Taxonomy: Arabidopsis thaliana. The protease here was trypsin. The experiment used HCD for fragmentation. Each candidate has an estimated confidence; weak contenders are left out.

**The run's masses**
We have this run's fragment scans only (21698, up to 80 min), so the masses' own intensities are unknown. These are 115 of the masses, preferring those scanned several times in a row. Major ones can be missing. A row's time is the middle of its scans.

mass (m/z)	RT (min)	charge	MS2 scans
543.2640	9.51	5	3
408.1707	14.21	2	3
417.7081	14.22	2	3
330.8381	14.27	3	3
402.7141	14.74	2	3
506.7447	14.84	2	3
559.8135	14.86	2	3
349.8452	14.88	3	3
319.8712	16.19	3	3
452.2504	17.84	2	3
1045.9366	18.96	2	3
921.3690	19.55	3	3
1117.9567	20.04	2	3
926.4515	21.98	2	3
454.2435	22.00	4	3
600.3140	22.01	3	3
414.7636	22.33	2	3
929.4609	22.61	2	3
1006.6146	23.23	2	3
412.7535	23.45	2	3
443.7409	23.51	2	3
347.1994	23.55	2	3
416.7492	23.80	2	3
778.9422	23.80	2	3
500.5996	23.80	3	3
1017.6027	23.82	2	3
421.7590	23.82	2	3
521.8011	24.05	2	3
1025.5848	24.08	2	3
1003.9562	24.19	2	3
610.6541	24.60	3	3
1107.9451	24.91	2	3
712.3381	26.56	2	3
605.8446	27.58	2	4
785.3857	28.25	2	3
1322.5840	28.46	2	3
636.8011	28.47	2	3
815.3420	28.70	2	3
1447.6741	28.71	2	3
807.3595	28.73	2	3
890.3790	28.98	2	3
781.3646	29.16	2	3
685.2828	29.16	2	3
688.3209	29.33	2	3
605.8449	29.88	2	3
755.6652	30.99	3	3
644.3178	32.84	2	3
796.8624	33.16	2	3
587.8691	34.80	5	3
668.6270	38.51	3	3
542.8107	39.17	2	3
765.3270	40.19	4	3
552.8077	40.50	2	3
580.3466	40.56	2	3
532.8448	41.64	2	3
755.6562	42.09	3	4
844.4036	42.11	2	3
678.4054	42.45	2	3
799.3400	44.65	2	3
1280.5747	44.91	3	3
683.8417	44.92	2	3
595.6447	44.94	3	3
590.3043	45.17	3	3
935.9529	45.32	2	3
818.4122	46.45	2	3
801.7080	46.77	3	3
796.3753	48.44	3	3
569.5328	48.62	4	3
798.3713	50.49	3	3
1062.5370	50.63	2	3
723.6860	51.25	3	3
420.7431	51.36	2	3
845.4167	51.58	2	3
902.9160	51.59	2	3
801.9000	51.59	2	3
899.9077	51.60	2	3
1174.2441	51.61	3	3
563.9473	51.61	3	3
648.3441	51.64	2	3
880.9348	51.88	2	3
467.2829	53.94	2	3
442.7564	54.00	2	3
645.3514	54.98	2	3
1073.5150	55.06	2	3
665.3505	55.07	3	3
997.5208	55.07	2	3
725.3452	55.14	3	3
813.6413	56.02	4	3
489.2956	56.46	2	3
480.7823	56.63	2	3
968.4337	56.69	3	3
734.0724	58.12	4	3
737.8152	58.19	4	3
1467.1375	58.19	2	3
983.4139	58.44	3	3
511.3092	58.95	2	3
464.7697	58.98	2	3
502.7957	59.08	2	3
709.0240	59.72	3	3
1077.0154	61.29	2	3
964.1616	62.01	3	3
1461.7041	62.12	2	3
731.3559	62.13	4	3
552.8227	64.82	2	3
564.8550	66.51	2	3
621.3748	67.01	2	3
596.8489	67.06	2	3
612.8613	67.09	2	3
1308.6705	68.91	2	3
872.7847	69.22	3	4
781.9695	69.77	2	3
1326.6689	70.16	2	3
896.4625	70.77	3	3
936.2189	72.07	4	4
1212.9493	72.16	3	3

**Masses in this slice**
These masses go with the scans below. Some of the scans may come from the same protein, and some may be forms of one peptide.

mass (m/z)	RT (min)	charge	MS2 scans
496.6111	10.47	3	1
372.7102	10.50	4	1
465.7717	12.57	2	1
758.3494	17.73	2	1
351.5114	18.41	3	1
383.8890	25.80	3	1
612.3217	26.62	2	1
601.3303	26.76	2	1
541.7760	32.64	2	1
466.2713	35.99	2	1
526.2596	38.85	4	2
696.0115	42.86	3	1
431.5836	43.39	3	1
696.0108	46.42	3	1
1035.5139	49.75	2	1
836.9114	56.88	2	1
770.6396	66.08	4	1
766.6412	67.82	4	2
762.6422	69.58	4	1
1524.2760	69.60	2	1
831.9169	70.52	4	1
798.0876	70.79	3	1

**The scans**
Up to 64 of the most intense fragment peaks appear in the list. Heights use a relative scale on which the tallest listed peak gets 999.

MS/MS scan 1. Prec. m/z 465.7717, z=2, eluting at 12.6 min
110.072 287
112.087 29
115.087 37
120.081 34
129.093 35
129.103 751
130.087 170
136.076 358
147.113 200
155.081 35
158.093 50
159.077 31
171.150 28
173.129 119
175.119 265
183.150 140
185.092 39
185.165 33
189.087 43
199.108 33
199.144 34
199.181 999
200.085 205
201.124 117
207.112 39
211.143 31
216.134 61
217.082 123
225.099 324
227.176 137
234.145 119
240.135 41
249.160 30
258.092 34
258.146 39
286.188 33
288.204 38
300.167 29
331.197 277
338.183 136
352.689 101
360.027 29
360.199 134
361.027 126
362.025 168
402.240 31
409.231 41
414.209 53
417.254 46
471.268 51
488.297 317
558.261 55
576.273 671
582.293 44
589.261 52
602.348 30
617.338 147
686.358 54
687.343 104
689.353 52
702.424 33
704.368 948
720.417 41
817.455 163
Marked peaks: 112.087 immonium R-NH3, 129.103 y1-H2O, 130.087 y1-NH3, 147.113 y1, 199.181 a2, 227.176 b2, 286.188 y2-NH3, 300.167 y5-H2O++, 352.689 y6++, 409.231 y7++, 417.254 y3, 471.268 y4-NH3, 488.297 y4, 617.338 y5, 686.358 y6-H2O, 687.343 y6-NH3, 704.368 y6, 817.455 y7
Sequence: IISEANRK
ID confidence: 99%

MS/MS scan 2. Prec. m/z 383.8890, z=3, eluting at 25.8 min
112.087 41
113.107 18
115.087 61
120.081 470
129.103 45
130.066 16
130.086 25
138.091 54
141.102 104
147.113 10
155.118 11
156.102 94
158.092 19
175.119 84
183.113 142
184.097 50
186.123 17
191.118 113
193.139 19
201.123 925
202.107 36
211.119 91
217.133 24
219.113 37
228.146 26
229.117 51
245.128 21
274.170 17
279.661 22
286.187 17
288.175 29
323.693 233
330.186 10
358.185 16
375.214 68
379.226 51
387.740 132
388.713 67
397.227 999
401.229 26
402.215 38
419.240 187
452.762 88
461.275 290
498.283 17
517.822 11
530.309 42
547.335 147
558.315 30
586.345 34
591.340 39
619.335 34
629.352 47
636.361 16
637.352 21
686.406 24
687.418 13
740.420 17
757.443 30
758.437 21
Marked peaks: 112.087 immonium R-NH3, 120.081 immonium F, 129.103 y1-H2O, 130.086 y1-NH3, 147.113 y1, 191.118 int FA-CO, 201.123 a2, 217.133 y3-NH3++, 219.113 int FA, 228.146 int AR, 229.117 b2, 245.128 int PF, 274.170 y4++, 286.187 y2-NH3, 375.214 int FAR, 379.226 y6-NH3++, 387.740 y6++, 401.229 int RPF, 452.762 y7-NH3++, 461.275 y7++, 530.309 y4-NH3, 547.335 y4, 686.406 y5-NH3, 757.443 y6-NH3
Sequence: DLFARPFRK
ID confidence: 99%

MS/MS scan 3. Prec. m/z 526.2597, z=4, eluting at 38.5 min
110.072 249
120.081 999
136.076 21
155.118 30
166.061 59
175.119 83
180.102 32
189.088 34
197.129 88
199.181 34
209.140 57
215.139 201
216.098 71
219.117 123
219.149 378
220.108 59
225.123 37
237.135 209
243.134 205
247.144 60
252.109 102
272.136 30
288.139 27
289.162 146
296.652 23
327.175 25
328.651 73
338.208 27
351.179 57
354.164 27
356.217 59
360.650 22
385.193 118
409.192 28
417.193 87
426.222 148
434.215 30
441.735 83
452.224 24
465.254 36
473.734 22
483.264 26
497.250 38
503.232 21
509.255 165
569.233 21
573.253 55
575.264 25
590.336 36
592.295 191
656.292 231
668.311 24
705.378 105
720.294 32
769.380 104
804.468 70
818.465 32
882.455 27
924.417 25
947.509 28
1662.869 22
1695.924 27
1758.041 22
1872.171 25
Marked peaks: 110.072 immonium H, 120.081 immonium F, 175.119 y1, 189.088 int TS, 209.140 int VH-CO, 215.139 int EL-CO, 216.098 int NT, 219.149 a2, 225.123 int EL-H2O, 237.135 int VH, 243.134 int EL, 247.144 b2, 252.109 int HN, 272.136 y2-NH3, 289.162 y2, 328.651 y5-CH4SO++, 338.208 int LEL-H2O, 351.179 int VHN, 356.217 int LEL, 360.650 y5++, 385.193 y6-CH4SO++, 409.192 y3-NH3, 417.193 y6++, 426.222 y3, 441.735 y7-CH4SO++, 452.224 int VHNT, 473.734 y7++, 509.255 y4-CH4SO, 573.253 y4, 656.292 y5-CH4SO, 720.294 y5, 769.380 y6-CH4SO
Sequence: FVVHNTSELELLM(+15.99)M(+15.99)HNR
ID confidence: 99%

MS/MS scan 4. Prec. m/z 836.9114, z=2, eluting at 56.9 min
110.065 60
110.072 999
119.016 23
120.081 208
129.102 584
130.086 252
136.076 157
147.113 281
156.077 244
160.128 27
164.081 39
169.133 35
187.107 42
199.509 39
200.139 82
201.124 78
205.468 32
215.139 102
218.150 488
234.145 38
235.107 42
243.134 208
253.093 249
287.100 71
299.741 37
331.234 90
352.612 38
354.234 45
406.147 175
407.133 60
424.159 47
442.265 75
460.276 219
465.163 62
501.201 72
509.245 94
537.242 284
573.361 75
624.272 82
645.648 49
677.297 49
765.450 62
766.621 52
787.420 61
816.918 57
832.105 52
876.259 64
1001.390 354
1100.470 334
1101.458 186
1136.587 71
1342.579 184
Marked peaks: 110.072 immonium H, 120.081 immonium F, 129.102 y1-H2O, 130.086 y1-NH3, 147.113 y1, 200.139 y2-H2O, 201.124 y2-NH3, 215.139 int IE-CO, 218.150 y2, 235.107 int SF, 243.134 int IE, 253.093 b2, 287.100 int N(+0.98)GN, 331.234 y3, 406.147 b4-H2O, 407.133 b4-NH3, 424.159 b4, 442.265 y4-H2O, 460.276 y4, 465.163 int SFDD, 501.201 b9++, 509.245 a5, 537.242 b5, 573.361 y5, 624.272 b6, 1001.390 b9, 1100.470 b10, 1136.587 y10, 1342.579 b12
Sequence: HN(+0.98)GNISFDDVIEIAK
ID confidence: 98%

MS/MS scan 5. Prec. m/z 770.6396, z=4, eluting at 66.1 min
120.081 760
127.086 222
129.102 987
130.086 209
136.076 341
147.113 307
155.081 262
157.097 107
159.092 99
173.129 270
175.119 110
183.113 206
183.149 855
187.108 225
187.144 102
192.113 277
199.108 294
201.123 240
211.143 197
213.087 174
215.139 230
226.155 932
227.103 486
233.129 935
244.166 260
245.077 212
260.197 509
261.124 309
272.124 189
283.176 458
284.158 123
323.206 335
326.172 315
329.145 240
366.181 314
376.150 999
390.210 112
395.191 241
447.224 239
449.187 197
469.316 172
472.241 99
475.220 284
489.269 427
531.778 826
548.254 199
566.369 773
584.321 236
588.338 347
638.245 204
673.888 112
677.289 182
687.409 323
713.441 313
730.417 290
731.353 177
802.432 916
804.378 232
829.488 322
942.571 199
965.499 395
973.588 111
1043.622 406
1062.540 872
Marked peaks: 120.081 immonium F, 127.086 a2, 129.102 y1-H2O, 130.086 y1-NH3, 136.076 immonium Y, 147.113 y1, 155.081 b2, 260.197 y2, 283.176 b3, 323.206 int PKP, 329.145 int VND, 366.181 b7++, 376.150 int PYD, 449.187 int PGFM(+15.99), 472.241 y4-NH3, 475.220 int PYDV, 489.269 y4, 531.778 y9++, 548.254 int PGFM(+15.99)V, 584.321 b6, 588.338 y5, 687.409 y6, 731.353 b7, 802.432 y7, 804.378 b15++, 965.499 y8, 1062.540 y9
Sequence: GPKPGFM(+15.99)VEGM(+15.99)TLETVTPIPYDVVNDLK
ID confidence: 90%

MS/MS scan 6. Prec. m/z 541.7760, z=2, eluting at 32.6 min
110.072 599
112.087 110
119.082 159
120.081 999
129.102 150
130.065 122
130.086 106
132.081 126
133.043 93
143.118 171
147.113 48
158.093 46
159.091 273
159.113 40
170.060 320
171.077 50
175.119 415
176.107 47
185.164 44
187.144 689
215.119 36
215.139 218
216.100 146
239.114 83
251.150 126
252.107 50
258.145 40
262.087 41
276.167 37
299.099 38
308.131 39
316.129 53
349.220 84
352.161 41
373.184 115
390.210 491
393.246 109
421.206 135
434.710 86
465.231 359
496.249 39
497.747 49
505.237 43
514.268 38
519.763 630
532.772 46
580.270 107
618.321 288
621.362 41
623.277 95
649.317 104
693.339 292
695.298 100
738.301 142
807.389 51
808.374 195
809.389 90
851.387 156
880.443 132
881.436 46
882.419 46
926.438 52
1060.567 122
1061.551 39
Marked peaks: 112.087 immonium R-NH3, 120.081 immonium F, 158.093 y1-NH3, 175.119 y1, 276.167 b2, 373.184 b3-NH3, 390.210 b3, 532.772 precursor-H2O++, 693.339 b6, 807.389 y7
Sequence: FKNMATTNR
ID confidence: 45%
Competing matches: RTFKC(+57.02)DQK, 5%
More than one sequence is compatible with the scan.

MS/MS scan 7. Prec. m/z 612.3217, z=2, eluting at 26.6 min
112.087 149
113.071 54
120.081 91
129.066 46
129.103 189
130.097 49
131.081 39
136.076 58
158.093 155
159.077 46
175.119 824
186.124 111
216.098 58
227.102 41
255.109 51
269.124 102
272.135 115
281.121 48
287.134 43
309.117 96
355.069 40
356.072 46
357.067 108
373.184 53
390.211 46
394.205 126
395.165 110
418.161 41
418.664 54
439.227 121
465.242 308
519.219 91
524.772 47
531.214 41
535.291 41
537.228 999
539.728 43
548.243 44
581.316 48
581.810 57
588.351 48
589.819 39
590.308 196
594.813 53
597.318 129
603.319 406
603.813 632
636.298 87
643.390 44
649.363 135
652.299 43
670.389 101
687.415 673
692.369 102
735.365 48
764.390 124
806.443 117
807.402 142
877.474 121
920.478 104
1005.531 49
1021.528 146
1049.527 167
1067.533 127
Marked peaks: 112.087 immonium R-NH3, 131.081 a2, 158.093 y1-NH3, 159.077 b2, 175.119 y1, 216.098 int SQ, 269.124 b3-H2O, 272.135 y2-NH3, 287.134 b3, 373.184 y3-NH3, 390.211 y3, 519.219 b5-H2O, 524.772 y9-NH3++, 537.228 b5, 588.351 y5, 603.319 precursor-H2O++, 603.813 precursor-NH3++, 636.298 b6, 670.389 y6-NH3, 687.415 y6, 735.365 b7, 807.402 y7-NH3, 920.478 y8-NH3, 1021.528 a10, 1049.527 b10
Sequence: ASQLDVVVTNR plus a sodium ion in place of a proton (+21.982 Da), site not determined
ID confidence: 90%

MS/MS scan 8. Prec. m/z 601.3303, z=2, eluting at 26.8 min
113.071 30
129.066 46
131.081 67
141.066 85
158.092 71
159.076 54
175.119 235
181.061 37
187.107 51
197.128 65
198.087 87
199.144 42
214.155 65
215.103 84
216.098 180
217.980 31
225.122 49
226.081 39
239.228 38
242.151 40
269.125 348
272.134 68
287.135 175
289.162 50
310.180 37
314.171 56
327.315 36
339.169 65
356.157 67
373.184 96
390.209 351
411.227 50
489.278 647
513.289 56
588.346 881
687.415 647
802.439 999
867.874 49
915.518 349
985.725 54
Against scan 7, the neutral mass is about 21.98 Da lighter. Recurring here: that scan's b2, b3, y1, y3, y5 and y6.
Marked peaks: 131.081 a2, 141.066 b2-H2O, 158.092 y1-NH3, 159.076 b2, 175.119 y1, 187.107 int DV-CO, 198.087 int SQ-H2O, 199.144 int VV, 214.155 int QL-CO, 215.103 int DV, 216.098 int SQ, 242.151 int QL, 269.125 b3-H2O, 272.134 y2-NH3, 287.135 b3, 289.162 y2, 314.171 int DVV, 373.184 y3-NH3, 390.209 y3, 489.278 y4, 513.289 y9-H2O++, 588.346 y5, 687.415 y6, 802.439 y7, 915.518 y8
Sequence: ASQLDVVVTNR
ID confidence: 99%

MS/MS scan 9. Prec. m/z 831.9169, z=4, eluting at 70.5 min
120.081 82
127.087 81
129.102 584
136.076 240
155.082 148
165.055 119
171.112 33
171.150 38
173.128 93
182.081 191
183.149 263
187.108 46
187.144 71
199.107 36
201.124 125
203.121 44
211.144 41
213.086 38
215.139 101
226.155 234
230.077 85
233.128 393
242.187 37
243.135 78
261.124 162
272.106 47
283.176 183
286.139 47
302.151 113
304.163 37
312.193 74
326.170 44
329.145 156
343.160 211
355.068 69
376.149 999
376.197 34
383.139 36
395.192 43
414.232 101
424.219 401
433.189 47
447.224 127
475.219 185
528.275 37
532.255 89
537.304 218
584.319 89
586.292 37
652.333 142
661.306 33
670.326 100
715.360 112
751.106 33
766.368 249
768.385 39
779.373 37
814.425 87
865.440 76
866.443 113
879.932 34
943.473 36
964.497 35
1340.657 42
Compared with scan 5, the neutral mass is about 245.11 Da heavier. Shared peaks include that scan's b2, b3 and b6.
Marked peaks: 120.081 immonium F, 127.087 a2, 136.076 immonium Y, 155.082 b2, 182.081 y1, 283.176 b3, 286.139 int VEG, 302.151 int PGF, 312.193 int TPI, 329.145 int VND, 343.160 int NDL, 376.149 int PYD, 414.232 int DLKG, 424.219 y4, 433.189 int PGFM, 475.219 int MTLE, 532.255 int PGFMV, 537.304 y5, 584.319 b6, 652.333 y6, 670.326 y12++, 715.360 b7, 766.368 y7, 779.373 b15-H2O++, 814.425 b8, 865.440 y8, 866.443 y16-H2O++, 879.932 b17-NH3++, 943.473 b9, 964.497 y9
Sequence: GPKPGFMVEGMTLETVTPIPYDVVNDLKGGY
ID confidence: 90%

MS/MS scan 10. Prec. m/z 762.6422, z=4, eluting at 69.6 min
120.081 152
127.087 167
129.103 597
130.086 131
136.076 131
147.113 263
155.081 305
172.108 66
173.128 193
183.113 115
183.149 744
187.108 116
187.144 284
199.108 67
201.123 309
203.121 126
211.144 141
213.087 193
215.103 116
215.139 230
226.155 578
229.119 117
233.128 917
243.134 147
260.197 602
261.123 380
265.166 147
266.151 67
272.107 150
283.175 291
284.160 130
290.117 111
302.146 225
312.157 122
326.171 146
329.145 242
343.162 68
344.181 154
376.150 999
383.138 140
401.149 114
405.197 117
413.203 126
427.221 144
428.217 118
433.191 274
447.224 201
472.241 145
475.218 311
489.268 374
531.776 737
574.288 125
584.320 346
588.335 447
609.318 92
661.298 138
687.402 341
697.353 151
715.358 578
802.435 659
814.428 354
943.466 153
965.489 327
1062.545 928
Relative to scan 5, the neutral mass is about 31.99 Da lighter. Shared peaks include scan 5's y2, y4, y5, y6, y7, y8, y9 and y9++.
Marked peaks: 120.081 immonium F, 127.087 a2, 129.103 y1-H2O, 130.086 y1-NH3, 136.076 immonium Y, 147.113 y1, 155.081 b2, 173.128 int TV-CO, 183.113 int TV-H2O, 183.149 int PI-CO, 187.108 int DV-CO, 187.144 int TL-CO, 199.108 int TP, 201.123 int TV, 211.144 int PI, 215.103 int DV, 215.139 int TL, 226.155 int PK, 229.119 int VE, 233.128 int PY-CO, 243.134 int LE, 260.197 y2, 261.123 int PY, 265.166 b3-H2O, 266.151 b3-NH3, 272.107 int GMT-H2O, 283.175 b3, 290.117 int GMT, 326.171 int TLE-H2O, 329.145 int VND, 343.162 int NDL, 344.181 int TLE, 376.150 int PYD, 428.217 int DVVN, 433.191 int PGFM, 472.241 b9++, 475.218 int MTLE, 489.268 y4, 531.776 y9++, 574.288 int PYDVV, 584.320 b6, 588.335 y5, 661.298 int PGFMVE, 687.402 y6, 697.353 b7-H2O, 715.358 b7, 802.435 y7, 814.428 b8, 943.466 b9, 965.489 y8, 1062.545 y9
Sequence: GPKPGFMVEGMTLETVTPIPYDVVNDLK
ID confidence: 99%

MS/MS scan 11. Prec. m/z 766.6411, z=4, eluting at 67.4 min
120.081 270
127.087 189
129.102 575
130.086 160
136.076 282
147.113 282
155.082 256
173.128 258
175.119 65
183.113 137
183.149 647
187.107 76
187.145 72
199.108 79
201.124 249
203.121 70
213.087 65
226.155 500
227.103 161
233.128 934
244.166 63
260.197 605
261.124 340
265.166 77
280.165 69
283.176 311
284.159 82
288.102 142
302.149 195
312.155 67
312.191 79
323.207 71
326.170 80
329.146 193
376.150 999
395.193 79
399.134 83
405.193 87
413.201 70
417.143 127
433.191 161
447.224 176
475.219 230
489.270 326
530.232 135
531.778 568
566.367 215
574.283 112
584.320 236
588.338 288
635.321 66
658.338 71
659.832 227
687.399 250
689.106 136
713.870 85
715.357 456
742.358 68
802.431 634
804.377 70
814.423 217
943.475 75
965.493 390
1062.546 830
Compared with scan 5, this peptide measures about 15.99 Da lighter. The peaks in common include that scan's y2, y4, y5, y6, y7, y8, y9 and y9++. Moved by the same mass: scan 5's b7 to 715.357.
Marked peaks: 120.081 immonium F, 127.087 a2, 129.102 y1-H2O, 130.086 y1-NH3, 136.076 immonium Y, 147.113 y1, 155.082 b2, 173.128 int TV-CO, 183.113 int TV-H2O, 199.108 int TP, 201.124 int TV, 226.155 int PK, 233.128 int PY-CO, 260.197 y2, 261.124 int PY, 265.166 b3-H2O, 283.176 b3, 302.149 int PGF, 312.191 int TPI, 323.207 int PKP, 329.146 int VND, 376.150 int PYD, 433.191 int PGFM, 475.219 int PYDV, 489.270 y4, 531.778 y9++, 574.283 int PYDVV, 584.320 b6, 588.338 y5, 658.338 int PKPGFM, 687.399 y6, 715.357 b7, 802.431 y7, 814.423 b8, 943.475 b9, 965.493 y8, 1062.546 y9
Sequence: GPKPGFMVEGM(+15.99)TLETVTPIPYDVVNDLK
ID confidence: 99%

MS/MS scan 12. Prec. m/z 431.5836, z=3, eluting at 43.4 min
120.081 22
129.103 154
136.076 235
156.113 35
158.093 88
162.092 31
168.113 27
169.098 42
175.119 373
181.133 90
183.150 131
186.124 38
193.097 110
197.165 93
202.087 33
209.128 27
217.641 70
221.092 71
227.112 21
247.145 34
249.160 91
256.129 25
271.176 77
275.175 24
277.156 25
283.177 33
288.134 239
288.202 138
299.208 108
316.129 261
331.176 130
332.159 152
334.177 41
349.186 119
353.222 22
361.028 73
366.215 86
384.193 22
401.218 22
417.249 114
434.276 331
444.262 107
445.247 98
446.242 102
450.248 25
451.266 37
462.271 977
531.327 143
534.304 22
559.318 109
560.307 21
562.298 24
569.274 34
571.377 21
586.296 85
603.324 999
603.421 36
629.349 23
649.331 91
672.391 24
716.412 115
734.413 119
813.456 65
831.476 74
Marked peaks: 136.076 immonium Y, 158.093 y1-NH3, 168.113 b2-H2O, 169.098 b2-NH3, 175.119 y1, 186.124 b2, 193.097 int GY-CO, 221.092 int GY, 249.160 int YI-CO, 271.176 y2-NH3, 277.156 int YI, 288.202 y2, 331.176 b3-H2O, 332.159 b3-NH3, 334.177 int GYI, 349.186 b3, 434.276 a4, 444.262 b4-H2O, 445.247 b4-NH3, 451.266 y3, 462.271 b4, 531.327 a5, 534.304 y4, 559.318 b5, 603.324 y5-H2O, 716.412 y6-H2O, 734.413 y6, 813.456 y7-H2O, 831.476 y7
Sequence: KGYIPLST(-18.01)YLR
ID confidence: 70%
Competing matches: KGYIPLS(-18.01)TYLR, 20%
The fragments leave the site open.

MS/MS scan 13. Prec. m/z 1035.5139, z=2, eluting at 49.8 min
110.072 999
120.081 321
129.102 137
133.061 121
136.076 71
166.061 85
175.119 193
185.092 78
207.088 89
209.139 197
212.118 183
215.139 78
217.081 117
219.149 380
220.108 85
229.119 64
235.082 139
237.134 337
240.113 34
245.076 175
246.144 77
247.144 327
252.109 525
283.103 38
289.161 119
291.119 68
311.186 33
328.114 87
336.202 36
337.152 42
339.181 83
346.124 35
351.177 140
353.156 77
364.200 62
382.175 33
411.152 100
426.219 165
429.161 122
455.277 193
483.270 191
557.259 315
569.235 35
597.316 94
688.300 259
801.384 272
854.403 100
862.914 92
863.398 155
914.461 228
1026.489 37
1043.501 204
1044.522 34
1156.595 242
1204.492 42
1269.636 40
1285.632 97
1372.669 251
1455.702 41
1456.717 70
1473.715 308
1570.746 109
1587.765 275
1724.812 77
Compared with scan 3, the neutral mass is about 32.00 Da lighter. The peaks in common include that scan's b2, y1, y2 and y3. Moved by the same mass: that scan's y5 to 688.300.
Marked peaks: 110.072 immonium H, 120.081 immonium F, 175.119 y1, 209.139 int VH-CO, 217.081 int SE, 219.149 a2, 237.134 int VH, 247.144 b2, 252.109 int HN, 289.161 y2, 336.202 int VVH, 351.177 int VHN, 353.156 int HNT, 426.219 y3, 455.277 a4, 483.270 b4, 557.259 y4, 597.316 b5, 688.300 y5, 801.384 y6, 854.403 y14-NH3++, 862.914 y14++, 914.461 y7, 1026.489 y8-NH3, 1043.501 y8, 1156.595 y9, 1269.636 b11, 1285.632 y10, 1372.669 y11, 1455.702 y12-H2O, 1456.717 y12-H2O 13C, 1473.715 y12, 1570.746 y13-NH3, 1587.765 y13, 1724.812 y14
Sequence: FVVHNTSELELLMMHNR
ID confidence: 99%

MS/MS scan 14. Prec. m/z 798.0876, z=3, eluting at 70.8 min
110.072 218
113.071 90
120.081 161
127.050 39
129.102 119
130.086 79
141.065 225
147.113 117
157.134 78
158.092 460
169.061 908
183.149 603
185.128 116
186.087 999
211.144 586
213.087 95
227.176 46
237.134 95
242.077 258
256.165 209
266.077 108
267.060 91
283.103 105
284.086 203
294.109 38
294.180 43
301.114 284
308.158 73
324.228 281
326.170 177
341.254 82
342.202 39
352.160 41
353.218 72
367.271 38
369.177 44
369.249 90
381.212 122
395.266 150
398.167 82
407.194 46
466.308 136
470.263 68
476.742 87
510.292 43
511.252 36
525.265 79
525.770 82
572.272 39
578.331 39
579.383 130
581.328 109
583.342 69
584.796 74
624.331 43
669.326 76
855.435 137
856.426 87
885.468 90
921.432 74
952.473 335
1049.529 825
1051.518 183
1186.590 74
Marked peaks: 110.072 immonium H, 120.081 immonium F, 129.102 y1-H2O, 130.086 y1-NH3, 147.113 y1, 157.134 int LA-CO, 158.092 a2, 169.061 b2-NH3, 183.149 int PL-CO, 185.128 int LA, 186.087 b2, 211.144 int PL, 213.087 int DP, 227.176 int LL, 237.134 int VH, 256.165 int LAA, 283.103 b3-H2O, 284.086 b3-NH3, 294.180 y2, 301.114 b3, 324.228 int PLL, 326.170 int DPL, 342.202 int LID, 352.160 int DVH, 369.249 int LLAA, 381.212 y3, 395.266 int PLLA, 398.167 b4, 476.742 y8++, 511.252 b5, 525.265 y9++, 525.770 y9++ 13C, 572.272 int PPTFE, 579.383 int PLLAAL, 584.796 y10-H2O++, 624.331 b6, 669.326 int PPPTFE, 952.473 y8, 1049.529 y9, 1186.590 y10
Sequence: NADPLLAALIDVHPPPTFESFK
ID confidence: 99%

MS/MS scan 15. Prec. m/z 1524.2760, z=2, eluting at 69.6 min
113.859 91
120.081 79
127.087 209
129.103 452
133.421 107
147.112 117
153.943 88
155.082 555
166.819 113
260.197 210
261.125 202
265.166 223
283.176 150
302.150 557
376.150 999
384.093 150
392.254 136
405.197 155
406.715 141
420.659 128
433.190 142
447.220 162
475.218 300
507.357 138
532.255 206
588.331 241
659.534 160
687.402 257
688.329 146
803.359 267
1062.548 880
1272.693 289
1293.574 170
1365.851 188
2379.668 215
Same neutral mass as scan 10, at another charge and at about the same time. Shared peaks include that scan's b2, b3, y1, y2, y5, y6 and y9.
Marked peaks: 120.081 immonium F, 127.087 a2, 129.103 y1-H2O, 147.112 y1, 155.082 b2, 260.197 y2, 265.166 b3-H2O, 283.176 b3, 302.150 int PGF, 376.150 int PYD, 433.190 int PGFM, 475.218 int PYDV, 532.255 int PGFMV, 588.331 y5, 687.402 y6, 688.329 int PYDVVN, 1062.548 y9, 1272.693 y11
Sequence: GPKPGFMVEGMTLETVTPIPYDVVNDLK
ID confidence: 90%

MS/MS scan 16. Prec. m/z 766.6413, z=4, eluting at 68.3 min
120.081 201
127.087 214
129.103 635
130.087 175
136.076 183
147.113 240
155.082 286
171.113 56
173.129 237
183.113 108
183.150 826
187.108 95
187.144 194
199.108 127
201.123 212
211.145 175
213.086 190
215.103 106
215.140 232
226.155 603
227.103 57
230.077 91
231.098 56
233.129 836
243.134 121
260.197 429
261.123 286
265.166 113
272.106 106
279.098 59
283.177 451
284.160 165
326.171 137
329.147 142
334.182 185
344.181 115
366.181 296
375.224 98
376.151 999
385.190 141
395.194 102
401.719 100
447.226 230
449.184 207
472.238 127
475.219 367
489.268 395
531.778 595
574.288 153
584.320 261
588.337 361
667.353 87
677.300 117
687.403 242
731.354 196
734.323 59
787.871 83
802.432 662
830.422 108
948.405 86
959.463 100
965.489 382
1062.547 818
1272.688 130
Same precursor as scan 11. A modification may sit on another residue here, which would move the fragments between the two sites. The peaks in common include scan 11's y2, y4, y5, y6, y7, y8, y9 and y9++.
Marked peaks: 120.081 immonium F, 127.087 a2, 129.103 y1-H2O, 130.087 y1-NH3, 136.076 immonium Y, 147.113 y1, 155.082 b2, 171.113 int TP-CO, 173.129 int TV-CO, 183.113 int TV-H2O, 183.150 int PI-CO, 187.108 int DV-CO, 187.144 int TL-CO, 199.108 int TP, 201.123 int TV, 211.145 int PI, 213.086 int ET-H2O, 215.103 int DV, 215.140 int TL, 226.155 int PK, 230.077 int ND, 231.098 int ET, 233.129 int PY-CO, 243.134 int LE, 260.197 y2, 261.123 int PY, 265.166 b3-H2O, 279.098 int YD, 283.177 b3, 326.171 int TLE-H2O, 329.147 int VND, 344.181 int TLE, 366.181 b7++, 375.224 y3, 376.151 int M(+15.99)VE, 401.719 y7++, 449.184 int PGFM(+15.99), 472.238 y4-NH3, 475.219 int MTLE, 489.268 y4, 531.778 y9++, 574.288 int PYDVV, 584.320 b6, 588.337 y5, 667.353 b7-CH4SO, 677.300 int PGFM(+15.99)VE, 687.403 y6, 731.354 b7, 787.871 b15-NH3++, 802.432 y7, 830.422 b8, 959.463 b9, 965.489 y8, 1062.547 y9, 1272.688 y11
Sequence: GPKPGFM(+15.99)VEGMTLETVTPIPYDVVNDLK
ID confidence: 99%

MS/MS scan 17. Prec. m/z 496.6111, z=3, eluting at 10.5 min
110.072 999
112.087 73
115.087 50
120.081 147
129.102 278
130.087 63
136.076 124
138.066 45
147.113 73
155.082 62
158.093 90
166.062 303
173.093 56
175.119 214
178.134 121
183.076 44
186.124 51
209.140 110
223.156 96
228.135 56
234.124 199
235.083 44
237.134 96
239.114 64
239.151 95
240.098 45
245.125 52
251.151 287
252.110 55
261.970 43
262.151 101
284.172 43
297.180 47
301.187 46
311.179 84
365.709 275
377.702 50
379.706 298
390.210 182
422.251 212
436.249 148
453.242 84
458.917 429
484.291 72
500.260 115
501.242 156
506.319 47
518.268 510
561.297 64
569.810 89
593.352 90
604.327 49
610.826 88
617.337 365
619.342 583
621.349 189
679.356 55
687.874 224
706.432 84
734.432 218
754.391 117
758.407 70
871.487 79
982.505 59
Marked peaks: 110.072 immonium H, 112.087 immonium R-NH3, 158.093 y1-NH3, 175.119 y1, 209.140 int HV-CO, 223.156 a2, 228.135 int VQ, 237.134 int HV, 245.125 y2-NH3, 251.151 b2, 262.151 y2, 377.702 y6++, 390.210 y3, 436.249 b7++, 458.917 y11+++, 484.291 int VRVE, 500.260 y4-H2O, 501.242 y4-NH3, 506.319 b4, 518.268 y4, 561.297 y9-NH3++, 569.810 y9++, 610.826 y10-NH3++, 617.337 y5, 619.342 y10++, 679.356 y11-NH3++, 687.874 y11++, 706.432 a6, 734.432 b6, 754.391 y6, 871.487 b7, 982.505 y8
Sequence: IHVRVEHVQQSR
ID confidence: 99%

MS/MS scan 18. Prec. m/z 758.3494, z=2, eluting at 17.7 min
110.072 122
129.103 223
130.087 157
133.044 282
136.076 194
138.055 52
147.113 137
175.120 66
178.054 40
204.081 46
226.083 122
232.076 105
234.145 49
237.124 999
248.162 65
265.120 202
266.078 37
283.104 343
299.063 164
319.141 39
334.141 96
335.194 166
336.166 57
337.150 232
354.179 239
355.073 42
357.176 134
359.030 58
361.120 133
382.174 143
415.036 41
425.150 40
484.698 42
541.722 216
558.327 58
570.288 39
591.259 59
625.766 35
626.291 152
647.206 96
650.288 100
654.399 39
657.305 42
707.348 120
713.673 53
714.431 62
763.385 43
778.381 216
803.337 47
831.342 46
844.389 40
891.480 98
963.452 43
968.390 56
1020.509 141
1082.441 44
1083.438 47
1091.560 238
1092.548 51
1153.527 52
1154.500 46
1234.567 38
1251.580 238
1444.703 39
Marked peaks: no ion series assigned
Sequence: no peptide assigned

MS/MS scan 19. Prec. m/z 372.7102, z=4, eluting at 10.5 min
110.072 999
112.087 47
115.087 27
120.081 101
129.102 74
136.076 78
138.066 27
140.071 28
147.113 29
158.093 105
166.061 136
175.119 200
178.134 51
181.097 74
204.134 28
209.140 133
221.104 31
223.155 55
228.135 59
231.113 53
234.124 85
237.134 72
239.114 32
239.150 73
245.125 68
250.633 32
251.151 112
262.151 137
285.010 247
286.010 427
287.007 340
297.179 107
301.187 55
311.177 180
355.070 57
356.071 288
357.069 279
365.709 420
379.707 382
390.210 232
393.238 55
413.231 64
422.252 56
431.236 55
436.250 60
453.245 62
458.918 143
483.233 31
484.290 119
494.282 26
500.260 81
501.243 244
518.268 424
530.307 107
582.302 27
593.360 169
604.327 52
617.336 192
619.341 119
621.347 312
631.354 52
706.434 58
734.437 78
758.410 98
Same neutral mass as scan 17, at another charge and at about the same time. Shared peaks include that scan's b7++, y1, y2, y3, y4, y5, y10++ and y11+++.
Marked peaks: 110.072 immonium H, 112.087 immonium R-NH3, 158.093 y1-NH3, 175.119 y1, 223.155 a2, 245.125 y2-NH3, 250.633 y4-H2O++, 251.151 b2, 262.151 y2, 390.210 y3, 393.238 int HVR, 413.231 y10+++, 436.250 b7++, 458.918 y11+++, 484.290 int VRVE, 500.260 y4-H2O, 501.243 y4-NH3, 518.268 y4, 617.336 y5, 619.341 y10++, 706.434 a6, 734.437 b6
Sequence: IHVRVEHVQQSR
ID confidence: 99%

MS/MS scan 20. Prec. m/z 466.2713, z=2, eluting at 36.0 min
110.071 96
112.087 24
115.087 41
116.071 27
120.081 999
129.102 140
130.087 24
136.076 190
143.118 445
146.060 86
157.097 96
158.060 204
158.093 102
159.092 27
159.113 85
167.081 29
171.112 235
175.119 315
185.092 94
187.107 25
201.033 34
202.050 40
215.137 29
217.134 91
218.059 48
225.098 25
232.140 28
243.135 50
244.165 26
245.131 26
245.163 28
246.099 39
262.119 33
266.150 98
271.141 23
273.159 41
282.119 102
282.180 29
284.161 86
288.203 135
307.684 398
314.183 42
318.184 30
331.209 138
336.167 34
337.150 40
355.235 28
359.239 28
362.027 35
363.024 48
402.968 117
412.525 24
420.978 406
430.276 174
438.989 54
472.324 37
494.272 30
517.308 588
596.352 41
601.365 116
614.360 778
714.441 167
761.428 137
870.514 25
Marked peaks: no ion series assigned
Sequence: unidentified

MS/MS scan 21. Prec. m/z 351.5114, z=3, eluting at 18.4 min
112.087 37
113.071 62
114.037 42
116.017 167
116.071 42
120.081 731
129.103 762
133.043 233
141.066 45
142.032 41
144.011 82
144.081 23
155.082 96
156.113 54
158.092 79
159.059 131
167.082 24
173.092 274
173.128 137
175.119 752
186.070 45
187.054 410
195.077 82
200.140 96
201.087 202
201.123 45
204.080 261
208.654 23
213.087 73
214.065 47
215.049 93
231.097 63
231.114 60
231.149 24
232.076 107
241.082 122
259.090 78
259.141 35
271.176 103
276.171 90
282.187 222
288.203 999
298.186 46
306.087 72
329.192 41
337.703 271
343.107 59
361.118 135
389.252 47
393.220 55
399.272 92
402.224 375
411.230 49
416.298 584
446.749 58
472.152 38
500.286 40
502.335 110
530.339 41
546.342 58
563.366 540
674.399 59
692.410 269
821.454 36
Marked peaks: 112.087 immonium R-NH3, 120.081 immonium F, 133.043 a1, 158.092 y1-NH3, 173.092 int AE-CO, 175.119 y1, 200.140 y3-NH3++, 201.087 int AE, 204.080 a2, 208.654 y3++, 214.065 b2-H2O, 232.076 b2, 271.176 y2-NH3, 276.171 int FK, 282.187 y4++, 288.203 y2, 337.703 y5-H2O++, 343.107 b3-H2O, 361.118 b3, 389.252 int FKL, 399.272 y3-NH3, 402.224 y6-H2O++, 411.230 y6++, 416.298 y3, 446.749 y7++, 472.152 b4-H2O, 546.342 y4-NH3, 563.366 y4, 674.399 y5-H2O, 692.410 y5, 821.454 y6
Sequence: C(+57.02)AEEFKLR
ID confidence: 99%

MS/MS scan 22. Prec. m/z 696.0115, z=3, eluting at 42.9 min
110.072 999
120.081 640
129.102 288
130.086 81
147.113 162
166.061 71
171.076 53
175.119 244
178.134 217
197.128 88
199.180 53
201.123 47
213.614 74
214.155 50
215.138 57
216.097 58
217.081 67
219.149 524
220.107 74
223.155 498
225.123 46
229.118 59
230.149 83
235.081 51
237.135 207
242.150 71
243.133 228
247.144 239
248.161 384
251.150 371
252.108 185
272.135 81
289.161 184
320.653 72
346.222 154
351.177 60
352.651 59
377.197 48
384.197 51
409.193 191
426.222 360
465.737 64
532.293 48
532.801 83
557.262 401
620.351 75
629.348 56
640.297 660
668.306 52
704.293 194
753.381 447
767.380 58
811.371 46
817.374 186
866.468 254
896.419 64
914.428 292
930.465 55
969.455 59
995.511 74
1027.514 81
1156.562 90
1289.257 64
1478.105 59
Relative to scan 3, this peptide measures about 16.00 Da lighter. Shared peaks include scan 3's b2, y1, y2 and y3. Moved by the same mass, divided by the ion's charge: that scan's y4 to 557.262, y5 to 704.293, y5++ to 352.651, y6++ to 409.193, y7++ to 465.737.
Marked peaks: 110.072 immonium H, 120.081 immonium F, 175.119 y1, 213.614 y3++, 215.138 int EL-CO, 216.097 int NT, 217.081 int SE, 219.149 a2, 225.123 int EL-H2O, 237.135 int VH, 243.133 int EL, 247.144 b2, 252.108 int HN, 272.135 y2-NH3, 289.161 y2, 320.653 y5-CH4SO++, 351.177 int VHN, 352.651 y5++, 377.197 y6-CH4SO++, 384.197 b7-H2O++, 409.193 y6++, 426.222 y3, 465.737 y7++, 557.262 y4, 640.297 y5-CH4SO, 704.293 y5, 753.381 y6-CH4SO, 767.380 b7-H2O, 817.374 y6, 866.468 y7-CH4SO, 896.419 b8-H2O, 914.428 b8, 930.465 y7, 995.511 y8-CH4SO, 1027.514 b9, 1156.562 b10
Sequence: FVVHNTSELELLM(+15.99)MHNR
ID confidence: 98%

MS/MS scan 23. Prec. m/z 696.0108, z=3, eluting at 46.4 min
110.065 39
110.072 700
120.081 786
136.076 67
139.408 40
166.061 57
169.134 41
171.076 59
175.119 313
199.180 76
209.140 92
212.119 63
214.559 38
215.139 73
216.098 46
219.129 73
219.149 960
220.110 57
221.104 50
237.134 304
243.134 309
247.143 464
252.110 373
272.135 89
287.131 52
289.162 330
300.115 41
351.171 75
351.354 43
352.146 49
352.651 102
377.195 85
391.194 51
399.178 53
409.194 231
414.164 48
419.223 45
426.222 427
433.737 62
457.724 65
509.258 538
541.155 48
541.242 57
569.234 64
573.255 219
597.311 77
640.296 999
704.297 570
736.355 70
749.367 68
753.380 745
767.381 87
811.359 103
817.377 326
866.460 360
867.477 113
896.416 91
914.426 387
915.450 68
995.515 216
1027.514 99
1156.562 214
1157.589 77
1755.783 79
Same precursor as scan 22, but 4 min later. A modification may sit on another residue here, which would move the fragments between the two sites. Shared peaks include that scan's b10, y1, y2, y3, y5, y5++, y6 and y6++.
Marked peaks: 110.072 immonium H, 120.081 immonium F, 175.119 y1, 209.140 int VH-CO, 215.139 int EL-CO, 216.098 int NT, 219.149 a2, 237.134 int VH, 243.134 int EL, 247.143 b2, 252.110 int HN, 272.135 y2-NH3, 287.131 y4++, 289.162 y2, 352.651 y5++, 377.195 y6-CH4SO++, 409.194 y6++, 426.222 y3, 457.724 b8++, 509.258 y4-CH4SO, 573.255 y4, 597.311 b5, 640.296 y5-CH4SO, 704.297 y5, 736.355 y12-H2O++, 753.380 y6-CH4SO, 767.381 b7-H2O, 817.377 y6, 866.460 y7-CH4SO, 896.416 b8-H2O, 914.426 b8, 1027.514 b9, 1156.562 b10
Sequence: FVVHNTSELELLMM(+15.99)HNR
ID confidence: 98%

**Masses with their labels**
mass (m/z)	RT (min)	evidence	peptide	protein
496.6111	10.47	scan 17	IHVRVEHVQQSR	RPL21A (or a close relative)
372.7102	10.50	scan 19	IHVRVEHVQQSR	RPL21A (or a close relative)
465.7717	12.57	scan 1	IISEANRK	RPS10C
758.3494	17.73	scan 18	unknown	-
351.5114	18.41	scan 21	C(+57.02)AEEFKLR	RPL21A (or a close relative)
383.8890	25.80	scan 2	DLFARPFRK	RPL21A (or a close relative)
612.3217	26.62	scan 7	ASQLDVVVTNR with a sodium ion in place of a proton (+21.982 Da) (unlocalised)	RPL32A
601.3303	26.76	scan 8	ASQLDVVVTNR	RPL32A
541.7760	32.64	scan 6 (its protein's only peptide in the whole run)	FKNMATTNR (only a guess)	Uncharacterized protein (F4I954), if the peptide is right (rests on one peptide)
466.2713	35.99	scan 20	unknown	-
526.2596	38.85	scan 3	FVVHNTSELELLM(+15.99)M(+15.99)HNR	RPL32A
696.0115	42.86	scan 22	FVVHNTSELELLM(+15.99)MHNR	RPL32A
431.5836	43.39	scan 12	KGYIPLST(-18.01)YLR (site uncertain)	RPL21A (or a close relative)
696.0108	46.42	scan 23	FVVHNTSELELLMM(+15.99)HNR	RPL32A
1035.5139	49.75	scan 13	FVVHNTSELELLMMHNR	RPL32A
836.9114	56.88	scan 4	HN(+0.98)GNISFDDVIEIAK	RPL12C
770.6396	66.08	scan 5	GPKPGFM(+15.99)VEGM(+15.99)TLETVTPIPYDVVNDLK	RPL21A (or a close relative)
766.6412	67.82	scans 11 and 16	GPKPGFM(+15.99)VEGMTLETVTPIPYDVVNDLK	RPL21A (or a close relative)
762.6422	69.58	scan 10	GPKPGFMVEGMTLETVTPIPYDVVNDLK	RPL21A (or a close relative)
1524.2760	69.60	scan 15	GPKPGFMVEGMTLETVTPIPYDVVNDLK	RPL21A (or a close relative)
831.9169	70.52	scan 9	GPKPGFMVEGMTLETVTPIPYDVVNDLKGGY	RPL21A (or a close relative)
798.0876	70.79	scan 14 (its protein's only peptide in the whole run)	NADPLLAALIDVHPPPTFESFK	F18O14.25 (Q9LN45) (rests on one peptide)

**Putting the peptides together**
- Scans 2, 5, 9, 10, 11, 12, 15, 16, 17, 19 and 21: 6 peptides of Large ribosomal subunit protein eL21z/eL21y (RPL21A, Q43291). These scans cover residues 13-32, 89-108 and 134-164 of its 164 residues. Each could also come from a close relative.
- Scans 3, 7, 8, 13, 22 and 23: 2 peptides of Large ribosomal subunit protein eL32z (RPL32A, P49211). These scans cover residues 75-91 and 113-123 of its 133 residues.